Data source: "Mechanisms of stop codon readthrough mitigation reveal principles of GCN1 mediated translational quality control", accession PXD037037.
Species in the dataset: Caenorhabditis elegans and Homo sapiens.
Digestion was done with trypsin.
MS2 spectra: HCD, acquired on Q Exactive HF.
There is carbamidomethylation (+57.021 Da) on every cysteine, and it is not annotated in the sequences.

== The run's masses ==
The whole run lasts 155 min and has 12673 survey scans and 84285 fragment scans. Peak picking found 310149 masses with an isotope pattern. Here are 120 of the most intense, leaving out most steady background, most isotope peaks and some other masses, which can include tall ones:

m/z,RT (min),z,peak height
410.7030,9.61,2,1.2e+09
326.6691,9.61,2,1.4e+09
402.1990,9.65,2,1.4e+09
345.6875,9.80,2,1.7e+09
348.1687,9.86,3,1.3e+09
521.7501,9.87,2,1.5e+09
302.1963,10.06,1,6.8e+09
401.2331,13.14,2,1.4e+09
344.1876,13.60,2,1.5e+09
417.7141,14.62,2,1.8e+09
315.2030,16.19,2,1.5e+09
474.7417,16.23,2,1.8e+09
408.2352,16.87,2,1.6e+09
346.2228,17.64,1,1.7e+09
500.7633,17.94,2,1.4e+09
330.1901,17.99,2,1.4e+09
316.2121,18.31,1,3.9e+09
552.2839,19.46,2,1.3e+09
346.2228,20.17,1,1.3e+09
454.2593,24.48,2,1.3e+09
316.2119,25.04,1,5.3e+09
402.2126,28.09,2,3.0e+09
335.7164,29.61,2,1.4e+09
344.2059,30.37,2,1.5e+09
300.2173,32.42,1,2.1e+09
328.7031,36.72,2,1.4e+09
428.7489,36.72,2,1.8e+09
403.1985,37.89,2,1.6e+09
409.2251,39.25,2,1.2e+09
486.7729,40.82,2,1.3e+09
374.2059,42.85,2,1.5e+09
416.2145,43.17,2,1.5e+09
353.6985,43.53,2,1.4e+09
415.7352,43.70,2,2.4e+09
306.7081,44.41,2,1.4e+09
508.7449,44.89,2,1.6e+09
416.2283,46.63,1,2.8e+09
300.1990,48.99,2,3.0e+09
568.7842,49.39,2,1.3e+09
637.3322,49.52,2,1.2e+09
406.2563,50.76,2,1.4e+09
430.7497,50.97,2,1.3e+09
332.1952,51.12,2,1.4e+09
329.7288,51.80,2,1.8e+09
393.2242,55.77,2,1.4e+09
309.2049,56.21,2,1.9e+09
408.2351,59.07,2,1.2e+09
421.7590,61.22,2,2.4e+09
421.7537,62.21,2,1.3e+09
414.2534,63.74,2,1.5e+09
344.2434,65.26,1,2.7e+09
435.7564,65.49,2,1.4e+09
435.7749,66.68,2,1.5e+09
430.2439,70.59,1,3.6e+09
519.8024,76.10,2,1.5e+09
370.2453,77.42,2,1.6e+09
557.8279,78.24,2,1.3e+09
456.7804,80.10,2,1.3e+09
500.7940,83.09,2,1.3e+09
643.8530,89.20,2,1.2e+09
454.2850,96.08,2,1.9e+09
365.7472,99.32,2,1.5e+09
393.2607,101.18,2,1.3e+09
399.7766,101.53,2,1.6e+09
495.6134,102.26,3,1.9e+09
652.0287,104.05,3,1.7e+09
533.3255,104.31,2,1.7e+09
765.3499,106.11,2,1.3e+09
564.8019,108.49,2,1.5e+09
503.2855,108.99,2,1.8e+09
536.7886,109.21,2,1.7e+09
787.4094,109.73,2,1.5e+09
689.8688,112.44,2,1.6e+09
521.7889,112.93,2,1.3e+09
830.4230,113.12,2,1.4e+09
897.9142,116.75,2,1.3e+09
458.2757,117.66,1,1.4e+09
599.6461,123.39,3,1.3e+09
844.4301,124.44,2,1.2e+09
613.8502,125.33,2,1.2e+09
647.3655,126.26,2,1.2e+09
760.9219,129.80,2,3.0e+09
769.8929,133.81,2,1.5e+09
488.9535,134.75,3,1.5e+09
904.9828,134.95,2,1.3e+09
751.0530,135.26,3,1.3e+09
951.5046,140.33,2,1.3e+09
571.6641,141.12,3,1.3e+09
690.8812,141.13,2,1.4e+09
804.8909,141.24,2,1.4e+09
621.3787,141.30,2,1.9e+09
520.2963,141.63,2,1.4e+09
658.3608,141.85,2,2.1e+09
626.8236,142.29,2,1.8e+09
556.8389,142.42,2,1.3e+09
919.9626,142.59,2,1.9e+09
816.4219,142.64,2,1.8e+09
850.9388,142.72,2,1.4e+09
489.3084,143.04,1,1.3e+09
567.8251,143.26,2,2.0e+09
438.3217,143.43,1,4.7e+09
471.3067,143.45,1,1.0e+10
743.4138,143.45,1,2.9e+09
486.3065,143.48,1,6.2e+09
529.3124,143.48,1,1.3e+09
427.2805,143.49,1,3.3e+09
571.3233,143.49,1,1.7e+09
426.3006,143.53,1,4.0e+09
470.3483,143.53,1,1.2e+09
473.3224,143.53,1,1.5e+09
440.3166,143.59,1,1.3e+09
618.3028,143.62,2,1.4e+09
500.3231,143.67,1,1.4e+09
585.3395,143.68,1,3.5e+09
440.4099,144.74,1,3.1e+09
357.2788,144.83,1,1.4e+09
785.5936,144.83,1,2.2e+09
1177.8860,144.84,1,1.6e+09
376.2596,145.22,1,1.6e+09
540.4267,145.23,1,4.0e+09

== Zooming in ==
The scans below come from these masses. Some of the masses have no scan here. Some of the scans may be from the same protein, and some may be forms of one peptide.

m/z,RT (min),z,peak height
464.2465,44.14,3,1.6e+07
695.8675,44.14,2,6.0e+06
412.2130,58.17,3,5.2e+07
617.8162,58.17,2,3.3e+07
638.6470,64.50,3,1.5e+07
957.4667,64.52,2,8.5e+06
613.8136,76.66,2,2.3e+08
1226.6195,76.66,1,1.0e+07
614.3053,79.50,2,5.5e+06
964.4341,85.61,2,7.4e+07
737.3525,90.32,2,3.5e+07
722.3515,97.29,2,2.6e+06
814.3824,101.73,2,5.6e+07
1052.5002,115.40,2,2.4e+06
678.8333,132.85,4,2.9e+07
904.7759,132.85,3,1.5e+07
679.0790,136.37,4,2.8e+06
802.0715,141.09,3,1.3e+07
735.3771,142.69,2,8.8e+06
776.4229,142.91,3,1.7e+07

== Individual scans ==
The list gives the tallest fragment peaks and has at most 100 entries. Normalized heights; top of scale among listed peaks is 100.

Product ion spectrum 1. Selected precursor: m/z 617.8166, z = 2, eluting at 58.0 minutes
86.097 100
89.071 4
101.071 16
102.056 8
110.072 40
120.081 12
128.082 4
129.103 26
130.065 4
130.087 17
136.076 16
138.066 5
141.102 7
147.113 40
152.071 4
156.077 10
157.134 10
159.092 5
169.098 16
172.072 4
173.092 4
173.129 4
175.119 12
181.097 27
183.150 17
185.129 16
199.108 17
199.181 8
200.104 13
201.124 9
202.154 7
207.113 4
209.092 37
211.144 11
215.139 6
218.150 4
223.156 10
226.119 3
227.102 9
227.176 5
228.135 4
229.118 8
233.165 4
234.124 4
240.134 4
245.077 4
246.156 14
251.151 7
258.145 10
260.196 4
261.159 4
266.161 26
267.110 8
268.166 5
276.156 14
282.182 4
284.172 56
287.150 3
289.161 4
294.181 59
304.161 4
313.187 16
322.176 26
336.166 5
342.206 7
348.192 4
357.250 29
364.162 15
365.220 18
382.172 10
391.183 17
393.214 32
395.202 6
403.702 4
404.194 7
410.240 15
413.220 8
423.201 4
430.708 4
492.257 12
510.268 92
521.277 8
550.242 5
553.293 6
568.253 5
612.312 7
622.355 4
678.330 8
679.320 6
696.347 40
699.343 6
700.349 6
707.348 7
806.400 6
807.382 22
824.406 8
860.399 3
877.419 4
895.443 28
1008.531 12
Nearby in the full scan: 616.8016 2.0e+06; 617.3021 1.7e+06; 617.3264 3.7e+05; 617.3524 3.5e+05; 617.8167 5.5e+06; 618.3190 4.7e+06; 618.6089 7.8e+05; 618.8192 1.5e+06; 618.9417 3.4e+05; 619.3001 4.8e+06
Peak labels: {"147.11": "y1+ +K", "284.17": "y2+ +H", "510.27": "y4+ +PE", "696.35": "y5+ +W", "824.41": "y6+ +Q", "895.44": "y7+ +A", "1008.53": "y8+ +L", "553.29": "y9++ +P", "227.10": "b2+ +EP", "129.10": "y1-H2O+", "130.09": "y1-NH3+", "266.16": "y2-H2O+", "395.20": "y3-H2O+", "492.26": "y4-H2O+", "678.33": "y5-H2O+", "679.32": "y5-NH3+", "806.40": "y6-H2O+", "807.38": "y6-NH3+", "403.70": "y6-H2O++", "404.19": "y6-NH3++", "209.09": "b2-H2O+", "322.18": "b3-H2O+", "393.21": "b4-H2O+", "521.28": "b5-H2O+", "707.35": "b6-H2O+", "102.06": "a1+", "199.11": "a2+", "157.13": "int(LA-CO)", "183.15": "int(PL-CO)", "185.13": "int(LA)", "200.10": "int(AQ)", "211.14": "int(PL)", "267.11": "int(EH)", "282.18": "int(PLA)", "313.19": "int(LAQ)", "364.16": "int(PEH)", "410.24": "int(PLAQ)", "550.24": "int(WPEH)", "86.10": "imm. L/I", "101.07": "imm. Q", "110.07": "imm. H", "159.09": "imm. W"}
Ranking: {"EPLAQWPEHK": "near certain"}
Source protein: Vitellogenin-6 (vit-6, P18948)

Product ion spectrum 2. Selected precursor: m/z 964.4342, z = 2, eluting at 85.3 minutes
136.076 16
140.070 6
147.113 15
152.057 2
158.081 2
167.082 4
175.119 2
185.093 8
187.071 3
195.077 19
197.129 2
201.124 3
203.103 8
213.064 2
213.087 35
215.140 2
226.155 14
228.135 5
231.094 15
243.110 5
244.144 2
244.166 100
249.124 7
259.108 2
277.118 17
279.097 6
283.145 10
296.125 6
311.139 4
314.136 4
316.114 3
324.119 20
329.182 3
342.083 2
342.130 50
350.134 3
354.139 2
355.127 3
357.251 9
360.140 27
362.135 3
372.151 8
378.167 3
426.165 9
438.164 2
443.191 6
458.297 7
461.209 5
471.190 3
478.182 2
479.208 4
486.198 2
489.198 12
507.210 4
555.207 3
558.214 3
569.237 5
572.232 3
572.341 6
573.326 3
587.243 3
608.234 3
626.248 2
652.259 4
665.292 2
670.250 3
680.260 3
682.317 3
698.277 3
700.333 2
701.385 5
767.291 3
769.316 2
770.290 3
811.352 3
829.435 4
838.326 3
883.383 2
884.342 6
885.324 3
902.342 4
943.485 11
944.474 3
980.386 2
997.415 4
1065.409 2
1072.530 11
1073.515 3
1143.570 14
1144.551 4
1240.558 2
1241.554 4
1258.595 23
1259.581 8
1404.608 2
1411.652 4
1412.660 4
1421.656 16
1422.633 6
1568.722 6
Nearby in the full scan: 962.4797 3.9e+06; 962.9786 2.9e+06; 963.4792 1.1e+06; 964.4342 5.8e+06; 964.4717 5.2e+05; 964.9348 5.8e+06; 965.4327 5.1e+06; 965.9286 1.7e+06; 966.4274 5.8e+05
Peak labels: {"147.11": "y1+ +K", "244.17": "y2+ +P", "357.25": "y3+ +I", "458.30": "y4+ +T", "572.34": "y5+ +N", "701.39": "y6+ +E", "829.44": "y7+ +Q", "943.49": "y8+ +N", "1072.53": "y9+ +E", "1143.57": "y10+ +A", "1258.60": "y11+ +D", "1421.66": "y12+ +Y", "1568.72": "y13+ +F", "231.09": "b2+ +ET", "360.14": "b3+ +E", "507.21": "b4+ +F", "226.16": "y2-H2O+", "1241.55": "y11-NH3+", "213.09": "b2-H2O+", "342.13": "b3-H2O+", "489.20": "b4-H2O+", "652.26": "b5-H2O+", "767.29": "b6-H2O+", "838.33": "b7-H2O+", "203.10": "a2+", "187.07": "int(DA)", "197.13": "int(TI-H2O)", "215.14": "int(TI)", "243.11": "int(NQ)", "249.12": "int(EF-CO)", "259.11": "int(EF-H2O)", "277.12": "int(EF)", "279.10": "int(YD)", "283.15": "int(FY-CO)", "311.14": "int(FY)", "316.11": "int(DAE)", "329.18": "int(NTI)", "350.13": "int(YDA)", "354.14": "int(ENQ-H2O)", "372.15": "int(ENQ)", "378.17": "int(TEF)", "426.17": "int(FYD)", "443.19": "int(AENQ)", "486.20": "int(NQEN)", "555.21": "int(EFYD)", "136.08": "imm. Y"}
Ranking: {"ETEFYDAENQENTIPK": "near certain"}
Source protein: Vitellogenin-6 (vit-6, P18948)

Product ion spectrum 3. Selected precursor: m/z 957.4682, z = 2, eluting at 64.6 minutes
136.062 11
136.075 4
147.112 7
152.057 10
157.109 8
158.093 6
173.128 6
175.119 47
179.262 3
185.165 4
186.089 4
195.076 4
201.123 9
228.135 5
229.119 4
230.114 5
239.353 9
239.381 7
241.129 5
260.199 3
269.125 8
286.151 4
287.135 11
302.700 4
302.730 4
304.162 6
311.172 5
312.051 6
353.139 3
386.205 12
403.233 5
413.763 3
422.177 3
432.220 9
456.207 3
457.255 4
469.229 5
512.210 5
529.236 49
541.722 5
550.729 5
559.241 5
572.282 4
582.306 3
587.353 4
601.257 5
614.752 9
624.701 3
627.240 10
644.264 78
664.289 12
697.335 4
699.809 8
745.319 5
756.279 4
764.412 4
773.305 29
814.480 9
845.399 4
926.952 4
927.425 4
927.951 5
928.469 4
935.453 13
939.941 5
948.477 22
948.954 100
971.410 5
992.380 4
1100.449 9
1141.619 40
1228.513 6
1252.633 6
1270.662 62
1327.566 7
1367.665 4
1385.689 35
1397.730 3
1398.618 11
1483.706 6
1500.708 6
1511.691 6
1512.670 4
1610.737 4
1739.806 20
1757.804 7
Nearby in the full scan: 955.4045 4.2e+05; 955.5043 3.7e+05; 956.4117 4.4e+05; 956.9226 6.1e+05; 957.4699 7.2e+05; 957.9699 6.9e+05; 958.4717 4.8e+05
Peak labels: {"175.12": "y1+ +R", "304.16": "y2+ +E", "403.23": "y3+ +V", "587.35": "y5+ +AI", "814.48": "y7+ +QV", "1141.62": "y10+ +PTE", "1270.66": "y11+ +E", "1385.69": "y12+ +D", "1500.71": "y13+ +D", "1757.80": "y15+ +EQ", "286.15": "b2+ +RE", "529.24": "b4+ +QD", "644.26": "b5+ +D", "773.31": "b6+ +E", "971.41": "b8+ +PT", "1100.45": "b9+ +E", "550.73": "b9++", "1228.51": "b10+ +Q", "614.75": "b10++", "1327.57": "b11+ +V", "664.29": "b11++", "1398.62": "b12+ +A", "699.81": "b12++", "1511.69": "b13+ +I", "1610.74": "b14+ +V", "1739.81": "b15+ +E", "157.11": "y1-H2O+", "158.09": "y1-NH3+", "287.14": "y2-NH3+", "386.21": "y3-NH3+", "1252.63": "y11-H2O+", "1367.67": "y12-H2O+", "1483.71": "y13-NH3+", "269.13": "b2-NH3+", "512.21": "b4-NH3+", "627.24": "b5-NH3+", "756.28": "b6-NH3+", "541.72": "b9-H2O++", "948.95": "precursor-NH3++", "201.12": "int(VE-CO)", "228.14": "int(QV)", "229.12": "int(VE)", "456.21": "int(PTEQ)"}
Ranking: {"REQDDEPTEQVAIVER": "near certain"}
Source protein: Vitellogenin-6 (vit-6, P18948)

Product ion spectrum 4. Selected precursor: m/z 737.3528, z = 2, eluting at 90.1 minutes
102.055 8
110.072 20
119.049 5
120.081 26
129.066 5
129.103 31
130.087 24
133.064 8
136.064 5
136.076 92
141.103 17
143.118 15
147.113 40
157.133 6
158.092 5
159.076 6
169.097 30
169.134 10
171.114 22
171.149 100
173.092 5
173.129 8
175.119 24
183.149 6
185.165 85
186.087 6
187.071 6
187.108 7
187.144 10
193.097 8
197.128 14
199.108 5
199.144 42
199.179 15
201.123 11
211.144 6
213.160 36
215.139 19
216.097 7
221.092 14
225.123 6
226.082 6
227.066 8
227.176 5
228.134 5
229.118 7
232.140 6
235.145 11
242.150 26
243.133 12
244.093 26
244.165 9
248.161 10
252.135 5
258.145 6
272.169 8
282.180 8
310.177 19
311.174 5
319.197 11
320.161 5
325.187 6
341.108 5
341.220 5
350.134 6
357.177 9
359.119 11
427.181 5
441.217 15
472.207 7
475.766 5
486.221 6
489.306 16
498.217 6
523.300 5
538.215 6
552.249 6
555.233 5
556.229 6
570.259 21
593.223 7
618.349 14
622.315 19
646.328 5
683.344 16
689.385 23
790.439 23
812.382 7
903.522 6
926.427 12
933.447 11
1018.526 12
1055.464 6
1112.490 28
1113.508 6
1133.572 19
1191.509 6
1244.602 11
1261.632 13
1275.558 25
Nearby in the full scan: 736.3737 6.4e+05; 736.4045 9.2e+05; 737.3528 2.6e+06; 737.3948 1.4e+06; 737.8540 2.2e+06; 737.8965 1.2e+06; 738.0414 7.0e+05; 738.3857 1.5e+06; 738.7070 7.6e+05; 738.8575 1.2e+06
Peak labels: {"147.11": "y1+ +K", "310.18": "y2+ +Y", "441.22": "y3+ +M", "570.26": "y4+ +E", "683.34": "y5+ +I", "812.38": "y6+ +E", "926.43": "y7+ +N", "1055.46": "y8+ +E", "1112.49": "y9+ +G", "1275.56": "y10+ +Y", "199.14": "b2+ +VV", "129.10": "y1-H2O+", "130.09": "y1-NH3+", "552.25": "y4-H2O+", "171.15": "a2+", "320.16": "int(VYG)", "350.13": "int(YGE)", "357.18": "int(NEI)", "486.22": "int(ENEI)", "102.06": "imm. E", "136.08": "imm. Y"}
Ranking: {"VVYGENEIEMYK": "near certain"}
Source protein: Vitellogenin-6 (vit-6, P18948)
Probably mixed in: VIQDDLTAEGLATK [z=2] - b2+ 213.16, y2+ 248.16, y3+ 319.20, b3+ 341.22, y5+ 489.31, y6+ 618.35, y7+ 689.39, y11+ 1133.57, y12+ 1261.63

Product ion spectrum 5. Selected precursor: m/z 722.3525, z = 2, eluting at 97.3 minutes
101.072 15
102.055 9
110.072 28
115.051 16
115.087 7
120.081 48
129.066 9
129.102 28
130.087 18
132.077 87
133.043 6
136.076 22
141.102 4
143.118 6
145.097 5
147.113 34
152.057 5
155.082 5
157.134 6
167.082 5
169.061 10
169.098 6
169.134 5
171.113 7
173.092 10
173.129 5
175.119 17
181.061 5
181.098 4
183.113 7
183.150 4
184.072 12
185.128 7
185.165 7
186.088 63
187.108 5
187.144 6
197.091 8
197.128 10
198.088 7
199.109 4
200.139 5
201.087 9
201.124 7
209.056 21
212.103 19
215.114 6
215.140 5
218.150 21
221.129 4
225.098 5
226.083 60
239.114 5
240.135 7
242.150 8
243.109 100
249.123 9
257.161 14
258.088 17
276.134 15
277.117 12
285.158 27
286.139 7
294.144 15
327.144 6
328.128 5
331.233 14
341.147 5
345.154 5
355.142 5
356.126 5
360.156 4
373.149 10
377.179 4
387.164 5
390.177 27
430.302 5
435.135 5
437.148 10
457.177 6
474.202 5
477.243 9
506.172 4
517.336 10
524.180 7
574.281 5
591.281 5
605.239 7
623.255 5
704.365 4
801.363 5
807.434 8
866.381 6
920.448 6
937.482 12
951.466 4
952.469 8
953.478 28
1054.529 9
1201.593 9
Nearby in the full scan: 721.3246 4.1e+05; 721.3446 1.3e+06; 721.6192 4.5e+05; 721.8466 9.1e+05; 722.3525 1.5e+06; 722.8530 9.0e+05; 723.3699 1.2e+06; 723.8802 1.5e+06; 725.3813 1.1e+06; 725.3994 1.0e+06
Peak labels: {"147.11": "y1+ +K", "218.15": "y2+ +A", "331.23": "y3+ +L", "430.30": "y4+ +V", "517.34": "y5+ +S", "953.48": "y8+ +P[+15.9949]CY", "477.24": "y8++", "1054.53": "y9+ +T", "1201.59": "y10+ +F", "243.11": "b2+ +NQ", "390.18": "b3+ +F", "129.10": "y1-H2O+", "130.09": "y1-NH3+", "200.14": "y2-H2O+", "201.12": "y2-NH3+", "225.10": "b2-H2O+", "226.08": "b2-NH3+", "373.15": "b3-NH3+", "474.20": "b4-NH3+", "215.11": "a2+", "377.18": "int(QFT)", "437.15": "int(P[+15.9949]CY)", "524.18": "int(P[+15.9949]CYS)", "101.07": "imm. Q", "120.08": "imm. F", "133.04": "imm. C(cam)", "136.08": "imm. Y"}
Ranking: {"NQFTP[+15.9949]CYSVLAK": "likely"}
Source protein: Vitellogenin-6 (vit-6, P18948), if the peptide is right

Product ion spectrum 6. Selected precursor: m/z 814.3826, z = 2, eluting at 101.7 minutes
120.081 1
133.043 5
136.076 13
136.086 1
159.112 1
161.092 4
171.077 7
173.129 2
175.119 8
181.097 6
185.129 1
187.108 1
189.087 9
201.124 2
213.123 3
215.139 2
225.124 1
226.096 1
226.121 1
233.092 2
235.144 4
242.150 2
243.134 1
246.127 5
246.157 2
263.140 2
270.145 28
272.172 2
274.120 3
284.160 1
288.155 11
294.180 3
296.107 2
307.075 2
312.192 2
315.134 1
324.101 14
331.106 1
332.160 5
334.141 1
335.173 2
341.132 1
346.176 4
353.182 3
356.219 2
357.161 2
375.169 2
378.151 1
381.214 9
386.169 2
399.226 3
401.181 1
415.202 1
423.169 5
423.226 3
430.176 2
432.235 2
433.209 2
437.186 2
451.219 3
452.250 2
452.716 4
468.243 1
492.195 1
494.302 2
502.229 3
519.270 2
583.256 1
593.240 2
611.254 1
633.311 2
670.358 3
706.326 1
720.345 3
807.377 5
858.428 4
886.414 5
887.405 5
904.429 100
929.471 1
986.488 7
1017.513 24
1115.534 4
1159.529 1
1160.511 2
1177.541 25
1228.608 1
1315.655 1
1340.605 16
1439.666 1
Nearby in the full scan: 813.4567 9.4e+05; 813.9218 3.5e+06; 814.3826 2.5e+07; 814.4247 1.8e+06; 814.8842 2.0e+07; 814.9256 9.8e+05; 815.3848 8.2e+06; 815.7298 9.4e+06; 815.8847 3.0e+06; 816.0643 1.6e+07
Peak labels: {"175.12": "y1+ +R", "246.16": "y2+ +A", "432.24": "y3+ +W", "519.27": "y4+ +S", "633.31": "y5+ +N", "720.35": "y6+ +S", "807.38": "y7+ +S", "904.43": "y8+ +P", "452.72": "y8++", "1017.51": "y9+ +L", "1177.54": "y10+ +C", "1340.61": "y11+ +Y", "1439.67": "y12+ +V", "189.09": "b2+ +TS", "288.16": "b3+ +V", "451.22": "b4+ +Y", "611.25": "b5+ +C", "886.41": "y8-H2O+", "887.41": "y8-NH3+", "1159.53": "y10-H2O+", "1160.51": "y10-NH3+", "171.08": "b2-H2O+", "270.15": "b3-H2O+", "433.21": "b4-H2O+", "593.24": "b5-H2O+", "706.33": "b6-H2O+", "161.09": "a2+", "423.23": "a4+", "583.26": "a5+", "159.11": "int(SV-CO)", "187.11": "int(SV)", "235.14": "int(VY-CO)", "246.13": "int(CL-CO)", "263.14": "int(VY)", "274.12": "int(CL)", "296.11": "int(YC-CO)", "324.10": "int(YC)", "386.17": "int(PSSN)", "423.17": "int(VYC)", "437.19": "int(YCL)", "133.04": "imm. C(cam)", "136.08": "imm. Y"}
Ranking: {"TSVYCLPSSNSWAR": "near certain"}
Source protein: Vitellogenin-6 (vit-6, P18948)

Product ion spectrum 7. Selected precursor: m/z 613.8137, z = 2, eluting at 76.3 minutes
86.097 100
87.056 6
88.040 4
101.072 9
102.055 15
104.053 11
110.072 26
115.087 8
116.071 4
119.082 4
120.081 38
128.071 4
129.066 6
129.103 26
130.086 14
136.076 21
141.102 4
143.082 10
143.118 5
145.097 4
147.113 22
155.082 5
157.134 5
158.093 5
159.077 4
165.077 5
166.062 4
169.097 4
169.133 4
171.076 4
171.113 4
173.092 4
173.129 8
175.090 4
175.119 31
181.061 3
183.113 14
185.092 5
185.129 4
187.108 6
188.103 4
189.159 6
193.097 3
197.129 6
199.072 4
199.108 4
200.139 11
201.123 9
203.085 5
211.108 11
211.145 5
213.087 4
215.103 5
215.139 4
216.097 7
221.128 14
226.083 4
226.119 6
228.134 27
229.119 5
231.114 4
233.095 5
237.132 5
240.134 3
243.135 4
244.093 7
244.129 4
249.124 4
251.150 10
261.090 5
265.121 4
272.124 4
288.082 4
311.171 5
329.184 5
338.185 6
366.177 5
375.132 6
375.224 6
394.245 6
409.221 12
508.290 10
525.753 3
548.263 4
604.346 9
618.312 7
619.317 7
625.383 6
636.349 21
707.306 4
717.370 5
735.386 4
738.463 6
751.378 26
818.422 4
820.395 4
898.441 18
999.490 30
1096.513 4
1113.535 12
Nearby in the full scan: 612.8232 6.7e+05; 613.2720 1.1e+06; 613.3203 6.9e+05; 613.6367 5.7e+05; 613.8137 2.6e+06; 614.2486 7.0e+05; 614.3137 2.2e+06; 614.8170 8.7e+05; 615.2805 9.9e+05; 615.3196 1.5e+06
Peak labels: {"175.12": "y1+ +R", "338.19": "y2+ +Y", "409.22": "y3+ +A", "508.29": "y4+ +V", "636.35": "y5+ +Q", "751.38": "y6+ +D", "898.44": "y7+ +F", "999.49": "y8+ +T", "1113.54": "y9+ +N", "228.13": "b2+ +IN", "329.18": "b3+ +T", "158.09": "y1-NH3+", "619.32": "y5-NH3+", "1096.51": "y9-NH3+", "548.26": "y9-H2O++", "211.11": "b2-NH3+", "311.17": "b3-H2O+", "200.14": "a2+", "143.12": "int(VA-CO)", "171.11": "int(VA)", "188.10": "int(NT-CO)", "216.10": "int(NT)", "221.13": "int(TF-CO)", "231.11": "int(TF-H2O)", "244.09": "int(DQ)", "249.12": "int(TF)", "86.10": "imm. L/I", "87.06": "imm. N", "88.04": "imm. D", "101.07": "imm. Q", "120.08": "imm. F", "136.08": "imm. Y"}
Ranking: {"INTFDQVAYR": "near certain"}
Source protein: Vitellogenin-6 (vit-6, P18948)

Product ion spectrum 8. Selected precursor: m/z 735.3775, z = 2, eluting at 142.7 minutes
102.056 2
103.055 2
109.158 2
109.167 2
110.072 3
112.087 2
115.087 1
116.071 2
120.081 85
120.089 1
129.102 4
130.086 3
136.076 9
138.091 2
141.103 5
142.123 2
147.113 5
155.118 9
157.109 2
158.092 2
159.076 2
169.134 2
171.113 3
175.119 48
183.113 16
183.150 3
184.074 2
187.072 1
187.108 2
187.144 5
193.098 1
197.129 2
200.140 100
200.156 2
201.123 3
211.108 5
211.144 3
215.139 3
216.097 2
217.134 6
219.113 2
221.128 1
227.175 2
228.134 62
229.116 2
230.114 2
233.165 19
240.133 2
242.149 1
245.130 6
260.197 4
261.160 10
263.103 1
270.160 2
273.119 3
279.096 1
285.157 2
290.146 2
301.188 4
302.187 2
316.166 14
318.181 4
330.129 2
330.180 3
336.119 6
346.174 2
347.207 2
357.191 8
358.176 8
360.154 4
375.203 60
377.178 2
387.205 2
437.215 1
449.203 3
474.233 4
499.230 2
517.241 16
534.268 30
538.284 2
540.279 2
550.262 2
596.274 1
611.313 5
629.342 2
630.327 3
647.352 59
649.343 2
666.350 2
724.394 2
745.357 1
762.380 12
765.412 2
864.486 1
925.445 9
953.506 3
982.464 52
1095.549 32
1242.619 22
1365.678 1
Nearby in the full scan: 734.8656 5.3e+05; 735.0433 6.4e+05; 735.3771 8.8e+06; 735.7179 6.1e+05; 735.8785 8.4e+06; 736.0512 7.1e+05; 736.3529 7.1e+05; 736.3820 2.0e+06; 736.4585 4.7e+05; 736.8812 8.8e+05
Peak labels: {"175.12": "y1+ +R", "290.15": "y2+ +D", "437.22": "y3+ +F", "534.27": "y4+ +P", "647.35": "y5+ +L", "762.38": "y6+ +D", "925.45": "y7+ +Y", "982.46": "y8+ +G", "1095.55": "y9+ +L", "1242.62": "y10+ +F", "228.13": "b2+ +NL", "375.20": "b3+ +F", "157.11": "y1-H2O+", "158.09": "y1-NH3+", "273.12": "y2-NH3+", "517.24": "y4-NH3+", "629.34": "y5-H2O+", "630.33": "y5-NH3+", "745.36": "y6-NH3+", "211.11": "b2-NH3+", "357.19": "b3-H2O+", "358.18": "b3-NH3+", "200.14": "a2+", "347.21": "a3+", "171.11": "int(LG)", "183.15": "int(LP-CO)", "211.14": "int(LP)", "217.13": "int(PF-CO)", "233.17": "int(LF-CO)", "245.13": "int(PF)", "261.16": "int(LF)", "263.10": "int(FD)", "279.10": "int(YD)", "318.18": "int(FLG)", "336.12": "int(GYD)", "360.15": "int(PFD)", "449.20": "int(LGYD)", "112.09": "imm. R-NH3", "120.08": "imm. F", "136.08": "imm. Y"}
Ranking: {"NLFLGYDLPFDR": "near certain"}
Source protein: Probable holocytochrome-c-type synthase (cchl-1, P53703)

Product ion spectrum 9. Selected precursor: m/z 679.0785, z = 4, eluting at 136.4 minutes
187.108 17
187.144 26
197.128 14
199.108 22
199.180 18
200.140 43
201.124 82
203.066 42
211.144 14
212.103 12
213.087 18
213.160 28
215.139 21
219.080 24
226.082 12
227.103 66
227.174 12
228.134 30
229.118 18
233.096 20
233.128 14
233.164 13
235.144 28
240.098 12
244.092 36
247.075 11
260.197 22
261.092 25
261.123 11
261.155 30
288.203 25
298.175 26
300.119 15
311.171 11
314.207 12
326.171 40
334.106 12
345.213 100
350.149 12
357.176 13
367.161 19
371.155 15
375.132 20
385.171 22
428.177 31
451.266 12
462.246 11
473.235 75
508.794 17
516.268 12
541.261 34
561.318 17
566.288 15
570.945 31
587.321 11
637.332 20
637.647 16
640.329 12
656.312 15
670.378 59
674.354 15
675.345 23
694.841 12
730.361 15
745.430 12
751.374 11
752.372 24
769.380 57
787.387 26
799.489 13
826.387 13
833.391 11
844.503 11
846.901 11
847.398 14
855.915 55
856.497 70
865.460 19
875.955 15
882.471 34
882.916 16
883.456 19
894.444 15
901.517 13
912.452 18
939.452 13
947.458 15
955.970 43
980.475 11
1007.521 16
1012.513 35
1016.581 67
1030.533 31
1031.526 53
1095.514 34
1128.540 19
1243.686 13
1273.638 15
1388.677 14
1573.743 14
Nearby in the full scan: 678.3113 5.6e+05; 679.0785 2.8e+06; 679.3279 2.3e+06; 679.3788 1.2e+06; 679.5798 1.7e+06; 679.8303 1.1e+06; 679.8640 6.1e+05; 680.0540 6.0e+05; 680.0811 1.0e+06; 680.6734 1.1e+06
Peak labels: {"260.20": "y2+ +LK", "901.52": "y7+", "451.27": "y7++", "1273.64": "y10+ +NEE", "637.33": "y10++", "1388.68": "y11+ +N[+0.9840]", "694.84": "y11++", "730.36": "y12++ +A", "1573.74": "y13+ +N", "787.39": "y13++", "855.92": "y14++ +H", "570.95": "y14+++", "912.45": "y15++ +I", "955.97": "y16++ +S", "637.65": "y16+++", "1012.51": "y17++ +I", "675.35": "y17+++", "203.07": "b2+ +SD", "334.11": "b3+ +M", "846.90": "y14-H2O++", "847.40": "y14-NH3++", "947.46": "y16-NH3++"}
Ranking: {"SDMENIISIHNAN[+0.9840]NEEAWREVLK": "very likely"}
Source protein: Probable holocytochrome-c-type synthase (cchl-1, P53703)

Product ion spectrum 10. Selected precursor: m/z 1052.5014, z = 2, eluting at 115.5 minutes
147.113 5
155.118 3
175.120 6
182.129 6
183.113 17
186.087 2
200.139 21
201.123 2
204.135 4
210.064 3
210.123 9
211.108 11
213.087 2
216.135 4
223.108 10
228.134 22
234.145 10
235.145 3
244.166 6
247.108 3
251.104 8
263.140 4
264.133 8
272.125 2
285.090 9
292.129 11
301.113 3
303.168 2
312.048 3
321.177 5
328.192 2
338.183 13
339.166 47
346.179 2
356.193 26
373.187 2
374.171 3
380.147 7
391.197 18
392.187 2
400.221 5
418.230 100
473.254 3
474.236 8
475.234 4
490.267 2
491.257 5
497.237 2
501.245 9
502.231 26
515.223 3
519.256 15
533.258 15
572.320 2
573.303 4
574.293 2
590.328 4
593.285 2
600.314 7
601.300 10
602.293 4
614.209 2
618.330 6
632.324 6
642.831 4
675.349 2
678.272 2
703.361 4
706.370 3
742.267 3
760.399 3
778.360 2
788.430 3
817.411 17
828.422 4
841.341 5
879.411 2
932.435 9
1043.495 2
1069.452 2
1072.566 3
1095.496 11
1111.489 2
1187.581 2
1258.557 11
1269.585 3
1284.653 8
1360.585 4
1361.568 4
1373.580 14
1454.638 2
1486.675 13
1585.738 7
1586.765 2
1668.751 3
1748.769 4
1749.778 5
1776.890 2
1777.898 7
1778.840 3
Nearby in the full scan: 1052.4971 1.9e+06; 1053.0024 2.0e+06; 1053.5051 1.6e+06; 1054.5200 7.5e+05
Peak labels: {"147.11": "y1+ +K", "234.15": "y2+ +S", "321.18": "y3+ +S", "418.23": "y4+ +P", "533.26": "y5+ +D", "632.32": "y6+ +V", "703.36": "y7+ +A", "817.41": "y9+ +GG", "932.44": "y10+ +D", "1095.50": "y11+ +Y", "1258.56": "y12+ +Y", "1373.58": "y13+ +D", "1486.68": "y14+ +I", "1585.74": "y15+ +V", "228.13": "b2+ +QV", "356.19": "b3+ +Q", "519.26": "b4+ +Y", "618.33": "b5+ +V", "216.14": "y2-H2O+", "303.17": "y3-H2O+", "400.22": "y4-H2O+", "210.12": "b2-H2O+", "211.11": "b2-NH3+", "338.18": "b3-H2O+", "339.17": "b3-NH3+", "501.25": "b4-H2O+", "502.23": "b4-NH3+", "600.31": "b5-H2O+", "601.30": "b5-NH3+", "828.42": "b7-H2O+", "1269.59": "b10-H2O+", "1668.75": "b15-H2O+", "200.14": "a2+", "590.33": "a5+", "1043.50": "precursor-H2O++", "186.09": "int(GGA)", "213.09": "int(DP)", "235.15": "int(YV-CO)", "263.14": "int(YV)", "264.13": "int(QY-CO)", "272.13": "int(PSS)", "292.13": "int(QY)", "301.11": "int(DGGA)", "391.20": "int(VQY)", "490.27": "int(VQYV)"}
Ranking: {"QVQYVIDYYDGGAVDPSSK": "near certain"}
Source protein: Probable holocytochrome-c-type synthase (cchl-1, P53703)

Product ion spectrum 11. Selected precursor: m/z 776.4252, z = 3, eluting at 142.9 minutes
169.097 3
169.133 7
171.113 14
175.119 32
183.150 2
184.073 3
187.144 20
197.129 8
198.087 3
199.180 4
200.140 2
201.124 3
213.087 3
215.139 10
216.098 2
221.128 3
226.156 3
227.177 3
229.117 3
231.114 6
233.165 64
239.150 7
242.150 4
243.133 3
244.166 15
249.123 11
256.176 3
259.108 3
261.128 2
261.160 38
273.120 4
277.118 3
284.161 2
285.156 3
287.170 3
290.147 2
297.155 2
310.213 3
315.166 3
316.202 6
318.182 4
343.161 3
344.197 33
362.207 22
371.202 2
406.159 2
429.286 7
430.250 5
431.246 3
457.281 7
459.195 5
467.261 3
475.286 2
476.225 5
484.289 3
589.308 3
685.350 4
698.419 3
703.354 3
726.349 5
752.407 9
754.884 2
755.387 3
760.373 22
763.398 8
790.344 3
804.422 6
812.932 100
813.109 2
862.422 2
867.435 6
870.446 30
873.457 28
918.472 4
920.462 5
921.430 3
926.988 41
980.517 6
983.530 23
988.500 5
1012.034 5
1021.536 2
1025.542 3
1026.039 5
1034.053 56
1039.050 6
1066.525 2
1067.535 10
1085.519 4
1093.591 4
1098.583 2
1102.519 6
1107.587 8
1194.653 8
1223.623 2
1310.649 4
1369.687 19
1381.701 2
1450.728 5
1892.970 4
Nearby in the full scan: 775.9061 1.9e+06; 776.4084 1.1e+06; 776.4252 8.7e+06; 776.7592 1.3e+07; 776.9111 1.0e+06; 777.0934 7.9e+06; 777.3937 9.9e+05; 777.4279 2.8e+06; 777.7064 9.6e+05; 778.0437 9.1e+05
Peak labels: {"175.12": "y1+ +R", "290.15": "y2+ +D", "476.23": "y3+ +W", "589.31": "y4+ +I", "703.35": "y5+ +N", "760.37": "y6+ +G", "873.46": "y7+ +I", "1102.52": "y9+ +ND", "1369.69": "y12+ +PAV", "685.35": "y12++", "763.40": "y13++ +R", "812.93": "y14++ +V", "870.45": "y15++ +D", "926.99": "y16++ +L", "983.53": "y17++ +I", "1034.05": "y18++ +T", "1107.59": "y19++ +F", "261.16": "b2+ +LF", "362.21": "b3+ +T", "475.29": "b4+ +I", "273.12": "y2-NH3+", "459.20": "y3-NH3+", "754.88": "y13-NH3++", "804.42": "y14-NH3++", "918.47": "y16-NH3++", "1025.54": "y18-NH3++", "1098.58": "y19-H2O++", "344.20": "b3-H2O+", "457.28": "b4-H2O+", "233.17": "a2+", "169.10": "int(PA)", "171.11": "int(AV)", "187.14": "int(TI-CO)", "197.13": "int(TI-H2O)", "199.18": "int(IL-CO)", "201.12": "int(LD-CO)", "215.14": "int(TI)", "221.13": "int(FT-CO)", "227.18": "int(IL)", "229.12": "int(LD)", "231.11": "int(FT-H2O)", "249.12": "int(FT)", "256.18": "int(VR)", "285.16": "int(AVN)", "343.16": "int(NDI)", "371.20": "int(DVR)", "484.29": "int(LDVR)", "755.39": "y13-NH3++ isotope", "1026.04": "y18-NH3++ isotope"}
Ranking: {"LFTILDVRPAVNDIGNIWDR": "near certain"}
Source protein: Probable holocytochrome-c-type synthase (cchl-1, P53703)

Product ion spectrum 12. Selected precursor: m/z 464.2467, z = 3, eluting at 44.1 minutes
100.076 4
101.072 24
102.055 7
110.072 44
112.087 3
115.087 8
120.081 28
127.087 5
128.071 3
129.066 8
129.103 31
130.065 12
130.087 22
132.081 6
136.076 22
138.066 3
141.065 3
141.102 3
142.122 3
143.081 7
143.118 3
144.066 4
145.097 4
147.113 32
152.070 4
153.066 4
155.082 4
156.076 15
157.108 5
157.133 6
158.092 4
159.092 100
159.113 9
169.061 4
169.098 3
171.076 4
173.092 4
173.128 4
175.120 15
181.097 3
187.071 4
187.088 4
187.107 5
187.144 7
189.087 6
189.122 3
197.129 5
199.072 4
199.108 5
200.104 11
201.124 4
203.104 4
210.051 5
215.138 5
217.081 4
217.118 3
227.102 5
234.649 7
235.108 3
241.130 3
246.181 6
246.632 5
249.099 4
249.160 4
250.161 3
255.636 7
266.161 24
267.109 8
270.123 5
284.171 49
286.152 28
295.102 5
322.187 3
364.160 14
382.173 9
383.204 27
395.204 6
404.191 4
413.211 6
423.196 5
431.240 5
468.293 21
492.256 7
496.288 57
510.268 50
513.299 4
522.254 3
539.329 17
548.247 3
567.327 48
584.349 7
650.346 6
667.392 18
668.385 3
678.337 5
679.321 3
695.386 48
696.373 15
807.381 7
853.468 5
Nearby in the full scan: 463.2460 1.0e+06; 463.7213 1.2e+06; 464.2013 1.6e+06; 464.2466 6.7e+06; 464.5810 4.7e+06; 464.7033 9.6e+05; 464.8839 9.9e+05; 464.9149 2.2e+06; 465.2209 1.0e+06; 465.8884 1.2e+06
Compared with scan 1, this peptide measures about 156.10 Da heavier. The peaks in common include scan 1's y1+, y2+ and y4+. Moved by the same mass: that scan's b2+ to 383.20 (b3+ here).
Peak labels: {"147.11": "y1+ +K", "284.17": "y2+ +H", "413.21": "y3+ +E", "510.27": "y4+ +P", "255.64": "y4++", "286.15": "b2+ +RE", "383.20": "b3+ +P", "496.29": "b4+ +L", "567.33": "b5+ +A", "695.39": "b6+ +Q", "129.10": "y1-H2O+", "130.09": "y1-NH3+", "266.16": "y2-H2O+", "395.20": "y3-H2O+", "492.26": "y4-H2O+", "246.63": "y4-H2O++", "678.34": "y5-H2O+", "679.32": "y5-NH3+", "807.38": "y6-NH3+", "404.19": "y6-NH3++", "468.29": "a4+", "539.33": "a5+", "667.39": "a6+", "199.11": "int(EP-CO)", "200.10": "int(AQ)", "227.10": "int(EP)", "249.10": "int(EH-H2O)", "267.11": "int(EH)", "364.16": "int(PEH)", "101.07": "imm. Q", "102.06": "imm. E", "110.07": "imm. H", "112.09": "imm. R-NH3", "159.09": "imm. W"}
Ranking: {"REPLAQWPEHK": "near certain"}
Source protein: Vitellogenin-6 (vit-6, P18948)

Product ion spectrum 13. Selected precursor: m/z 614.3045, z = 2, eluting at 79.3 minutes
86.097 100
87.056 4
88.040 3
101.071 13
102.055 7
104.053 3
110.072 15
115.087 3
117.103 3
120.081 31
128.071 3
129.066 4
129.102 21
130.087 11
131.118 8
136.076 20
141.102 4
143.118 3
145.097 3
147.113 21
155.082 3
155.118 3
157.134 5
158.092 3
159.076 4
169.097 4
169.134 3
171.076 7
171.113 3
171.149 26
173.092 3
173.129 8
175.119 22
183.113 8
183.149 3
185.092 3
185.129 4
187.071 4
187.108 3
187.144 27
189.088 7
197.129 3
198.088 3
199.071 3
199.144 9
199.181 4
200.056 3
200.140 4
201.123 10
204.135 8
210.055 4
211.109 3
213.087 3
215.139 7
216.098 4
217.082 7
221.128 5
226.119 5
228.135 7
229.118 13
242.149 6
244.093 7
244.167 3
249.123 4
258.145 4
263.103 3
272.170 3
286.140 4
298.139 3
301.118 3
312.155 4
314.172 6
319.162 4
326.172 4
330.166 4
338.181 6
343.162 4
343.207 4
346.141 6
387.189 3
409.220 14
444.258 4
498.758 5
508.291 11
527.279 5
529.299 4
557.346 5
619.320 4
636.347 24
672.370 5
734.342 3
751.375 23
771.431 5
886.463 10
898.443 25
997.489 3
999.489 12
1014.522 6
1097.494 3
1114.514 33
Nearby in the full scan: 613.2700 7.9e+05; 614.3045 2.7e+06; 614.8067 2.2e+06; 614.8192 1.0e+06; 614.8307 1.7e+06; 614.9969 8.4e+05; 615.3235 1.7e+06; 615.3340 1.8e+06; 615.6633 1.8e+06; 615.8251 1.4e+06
Compared with scan 7, this peptide measures about 0.98 Da heavier. Recurring here: that scan's y1+, y2+, y3+, y4+, y5+, y6+, y7+ and y8+. Shifted by that mass: that scan's b2+ to 229.12, b3+ to 330.17, y9+ to 1114.51.
Peak labels: {"175.12": "y1+ +R", "338.18": "y2+ +Y", "409.22": "y3+ +A", "508.29": "y4+ +V", "636.35": "y5+ +Q", "751.38": "y6+ +D", "898.44": "y7+ +F", "999.49": "y8+ +T", "1114.51": "y9+ +N[+0.9840]", "229.12": "b2+ +IN[+0.9840]", "330.17": "b3+ +T", "158.09": "y1-NH3+", "619.32": "y5-NH3+", "734.34": "y6-NH3+", "1097.49": "y9-NH3+", "211.11": "b2-H2O+", "312.16": "b3-H2O+", "201.12": "a2+", "143.12": "int(VA-CO)", "171.11": "int(VA)", "189.09": "int(N[+0.9840]T-CO)", "199.07": "int(N[+0.9840]T-H2O)", "200.14": "int(QV-CO)", "216.10": "int(DQ-CO)", "217.08": "int(N[+0.9840]T)", "221.13": "int(TF-CO)", "228.14": "int(QV)", "244.09": "int(DQ)", "249.12": "int(TF)", "263.10": "int(FD)", "343.16": "int(DQV)", "86.10": "imm. L/I", "88.04": "imm. D", "101.07": "imm. Q", "120.08": "imm. F", "136.08": "imm. Y"}
Ranking: {"IN[+0.9840]TFDQVAYR": "near certain"}
Source protein: Vitellogenin-6 (vit-6, P18948)

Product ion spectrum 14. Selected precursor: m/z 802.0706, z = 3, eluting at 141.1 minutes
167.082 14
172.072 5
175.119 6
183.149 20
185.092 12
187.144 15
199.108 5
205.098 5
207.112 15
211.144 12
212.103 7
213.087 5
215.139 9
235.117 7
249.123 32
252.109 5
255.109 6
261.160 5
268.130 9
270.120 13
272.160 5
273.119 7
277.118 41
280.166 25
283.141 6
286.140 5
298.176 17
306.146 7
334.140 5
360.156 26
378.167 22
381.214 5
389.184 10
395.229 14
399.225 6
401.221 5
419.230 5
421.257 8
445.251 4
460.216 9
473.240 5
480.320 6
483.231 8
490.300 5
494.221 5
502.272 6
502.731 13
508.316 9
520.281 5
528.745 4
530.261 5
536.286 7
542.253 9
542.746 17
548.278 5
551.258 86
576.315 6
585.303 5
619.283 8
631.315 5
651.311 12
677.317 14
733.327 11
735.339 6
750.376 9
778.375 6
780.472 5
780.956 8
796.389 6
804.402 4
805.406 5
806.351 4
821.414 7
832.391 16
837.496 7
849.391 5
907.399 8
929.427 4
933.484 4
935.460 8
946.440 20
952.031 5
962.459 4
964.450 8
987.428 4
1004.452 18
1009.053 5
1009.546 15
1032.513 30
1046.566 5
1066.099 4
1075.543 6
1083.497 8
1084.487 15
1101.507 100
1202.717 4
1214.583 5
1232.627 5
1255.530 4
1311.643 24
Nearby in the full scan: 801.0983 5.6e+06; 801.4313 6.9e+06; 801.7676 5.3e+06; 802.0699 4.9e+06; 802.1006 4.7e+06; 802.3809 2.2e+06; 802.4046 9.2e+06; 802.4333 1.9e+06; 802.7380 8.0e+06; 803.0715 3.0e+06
Peak labels: {"270.12": "y2+ +NH", "483.23": "y4+ +NV", "677.32": "y6+ +GH", "806.35": "y7+ +E", "907.40": "y8+ +T", "1004.45": "y9+ +P", "502.73": "y9++", "1101.51": "y10+ +P", "551.26": "y10++", "1214.58": "y11+ +I", "1311.64": "y12+ +P", "277.12": "b2+ +FE", "378.17": "b3+ +T", "548.28": "b5+ +LG", "796.39": "b7+ +FT", "252.11": "y2-H2O+", "987.43": "y9-NH3+", "494.22": "y9-NH3++", "1083.50": "y10-H2O+", "1084.49": "y10-NH3+", "542.25": "y10-H2O++", "542.75": "y10-NH3++", "360.16": "b3-H2O+", "473.24": "b4-H2O+", "530.26": "b5-H2O+", "778.38": "b7-H2O+", "962.46": "b9-H2O+", "1075.54": "b10-H2O+", "249.12": "a2+", "167.08": "int(PS-H2O)", "183.15": "int(LP-CO)", "185.09": "int(PS)", "187.14": "int(TL-CO)", "199.11": "int(TP)", "205.10": "int(GF)", "211.14": "int(LP)", "215.14": "int(TL)", "268.13": "int(TPS-H2O)", "272.16": "int(TLG)", "280.17": "int(PSL-H2O)", "286.14": "int(TPS)", "298.18": "int(PSL)", "306.15": "int(GFT)", "395.23": "int(PSLP)", "399.23": "int(TPSL)", "419.23": "int(TLGF)", "508.32": "int(PSLPI)", "619.28": "int(PPTEGH)"}
Ranking: {"FETLGFTPSLPIPPTEGHNVNH": "near certain"}
Source protein: Probable holocytochrome-c-type synthase (cchl-1, P53703)

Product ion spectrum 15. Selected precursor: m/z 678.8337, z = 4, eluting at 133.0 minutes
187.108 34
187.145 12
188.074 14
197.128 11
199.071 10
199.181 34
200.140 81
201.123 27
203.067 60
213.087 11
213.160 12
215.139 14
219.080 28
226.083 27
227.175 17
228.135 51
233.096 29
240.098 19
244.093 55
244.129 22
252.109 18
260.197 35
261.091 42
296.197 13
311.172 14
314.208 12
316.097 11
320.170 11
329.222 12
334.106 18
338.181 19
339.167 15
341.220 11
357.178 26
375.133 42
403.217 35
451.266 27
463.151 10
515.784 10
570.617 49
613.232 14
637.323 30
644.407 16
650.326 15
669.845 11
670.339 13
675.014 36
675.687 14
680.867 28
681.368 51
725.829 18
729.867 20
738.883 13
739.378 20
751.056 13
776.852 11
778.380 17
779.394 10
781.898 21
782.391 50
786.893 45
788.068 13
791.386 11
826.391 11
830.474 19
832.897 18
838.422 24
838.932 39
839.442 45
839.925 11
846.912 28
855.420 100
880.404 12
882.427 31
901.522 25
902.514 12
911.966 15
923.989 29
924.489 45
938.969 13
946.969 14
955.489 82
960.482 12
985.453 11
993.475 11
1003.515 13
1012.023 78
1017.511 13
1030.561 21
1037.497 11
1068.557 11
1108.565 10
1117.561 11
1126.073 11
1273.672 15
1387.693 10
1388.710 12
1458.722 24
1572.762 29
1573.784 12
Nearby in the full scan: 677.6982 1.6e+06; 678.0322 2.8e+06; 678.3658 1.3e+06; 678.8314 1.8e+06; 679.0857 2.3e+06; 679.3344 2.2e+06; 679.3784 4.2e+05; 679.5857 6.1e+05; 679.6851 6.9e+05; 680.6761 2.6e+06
Relative to scan 9, the neutral mass is about 0.98 Da lighter. The peaks in common include that scan's b2+, b3+, y2+, y7+, y7++ and y10++. Shifted by that mass, divided by the ion's charge: that scan's y11+ to 1387.69, y12++ to 729.87, y13+ to 1572.76, y13++ to 786.89, y14++ to 855.42.
Peak labels: {"260.20": "y2+ +LK", "644.41": "y5+ +REV", "830.47": "y6+ +W", "901.52": "y7+ +A", "451.27": "y7++", "1030.56": "y8+ +E", "515.78": "y8++", "1273.67": "y10+ +NE", "637.32": "y10++", "1387.69": "y11+ +N", "1458.72": "y12+ +A", "729.87": "y12++", "1572.76": "y13+ +N", "786.89": "y13++", "855.42": "y14++ +H", "570.62": "y14+++", "911.97": "y15++ +I", "955.49": "y16++ +S", "1012.02": "y17++ +I", "675.01": "y17+++", "1068.56": "y18++ +I", "203.07": "b2+ +SD", "334.11": "b3+ +M", "463.15": "b4+ +E", "778.38": "y13-NH3++", "846.91": "y14-NH3++", "946.97": "y16-NH3++", "1003.52": "y17-NH3++", "316.10": "b3-H2O+", "985.45": "b9-H2O+", "296.20": "int(IIS-H2O)", "314.21": "int(IIS)", "320.17": "int(SIH-H2O)", "338.18": "int(SIH)", "339.17": "int(ENI-H2O)", "341.22": "int(NII)", "357.18": "int(ENI)", "375.13": "int(MEN)"}
Ranking: {"SDMENIISIHNANNEEAWREVLK": "near certain"}
Source protein: Probable holocytochrome-c-type synthase (cchl-1, P53703)

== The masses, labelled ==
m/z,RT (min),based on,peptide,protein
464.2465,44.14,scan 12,REPLAQWPEHK,vit-6
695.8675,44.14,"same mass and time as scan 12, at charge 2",REPLAQWPEHK,vit-6
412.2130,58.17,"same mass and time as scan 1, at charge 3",EPLAQWPEHK,vit-6
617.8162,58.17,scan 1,EPLAQWPEHK,vit-6
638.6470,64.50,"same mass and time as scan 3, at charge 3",REQDDEPTEQVAIVER,vit-6
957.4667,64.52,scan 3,REQDDEPTEQVAIVER,vit-6
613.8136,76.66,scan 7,INTFDQVAYR,vit-6
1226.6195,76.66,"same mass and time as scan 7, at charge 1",INTFDQVAYR,vit-6
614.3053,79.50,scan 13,IN[+0.9840]TFDQVAYR,vit-6
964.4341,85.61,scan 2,ETEFYDAENQENTIPK,vit-6
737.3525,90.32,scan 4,VVYGENEIEMYK,vit-6
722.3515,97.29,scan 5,NQFTP[+15.9949]CYSVLAK (uncertain),"vit-6, if the peptide is right"
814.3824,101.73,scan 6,TSVYCLPSSNSWAR,vit-6
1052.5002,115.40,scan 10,QVQYVIDYYDGGAVDPSSK,cchl-1
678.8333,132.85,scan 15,SDMENIISIHNANNEEAWREVLK,cchl-1
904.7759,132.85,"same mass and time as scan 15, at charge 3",SDMENIISIHNANNEEAWREVLK,cchl-1
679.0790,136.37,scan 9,SDMENIISIHNAN[+0.9840]NEEAWREVLK,cchl-1
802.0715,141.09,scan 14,FETLGFTPSLPIPPTEGHNVNH,cchl-1
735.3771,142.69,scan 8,NLFLGYDLPFDR,cchl-1
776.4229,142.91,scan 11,LFTILDVRPAVNDIGNIWDR,cchl-1

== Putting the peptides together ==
- Scans 1, 2, 3, 4, 6, 7, 12 and 13: 7 peptides of Vitellogenin-6 (vit-6, P18948). These scans cover residues 1349-1358, 1399-1410, 1487-1502, 1549-1564, 1592-1605 and 1613-1623 of its 1651 residues. Scan 5 may belong here too.
- Scans 8, 9, 10, 11, 14 and 15: 5 peptides of Probable holocytochrome-c-type synthase (cchl-1, P53703). These scans cover residues 134-156, 188-199, 211-249 and 259-280 of its 280 residues.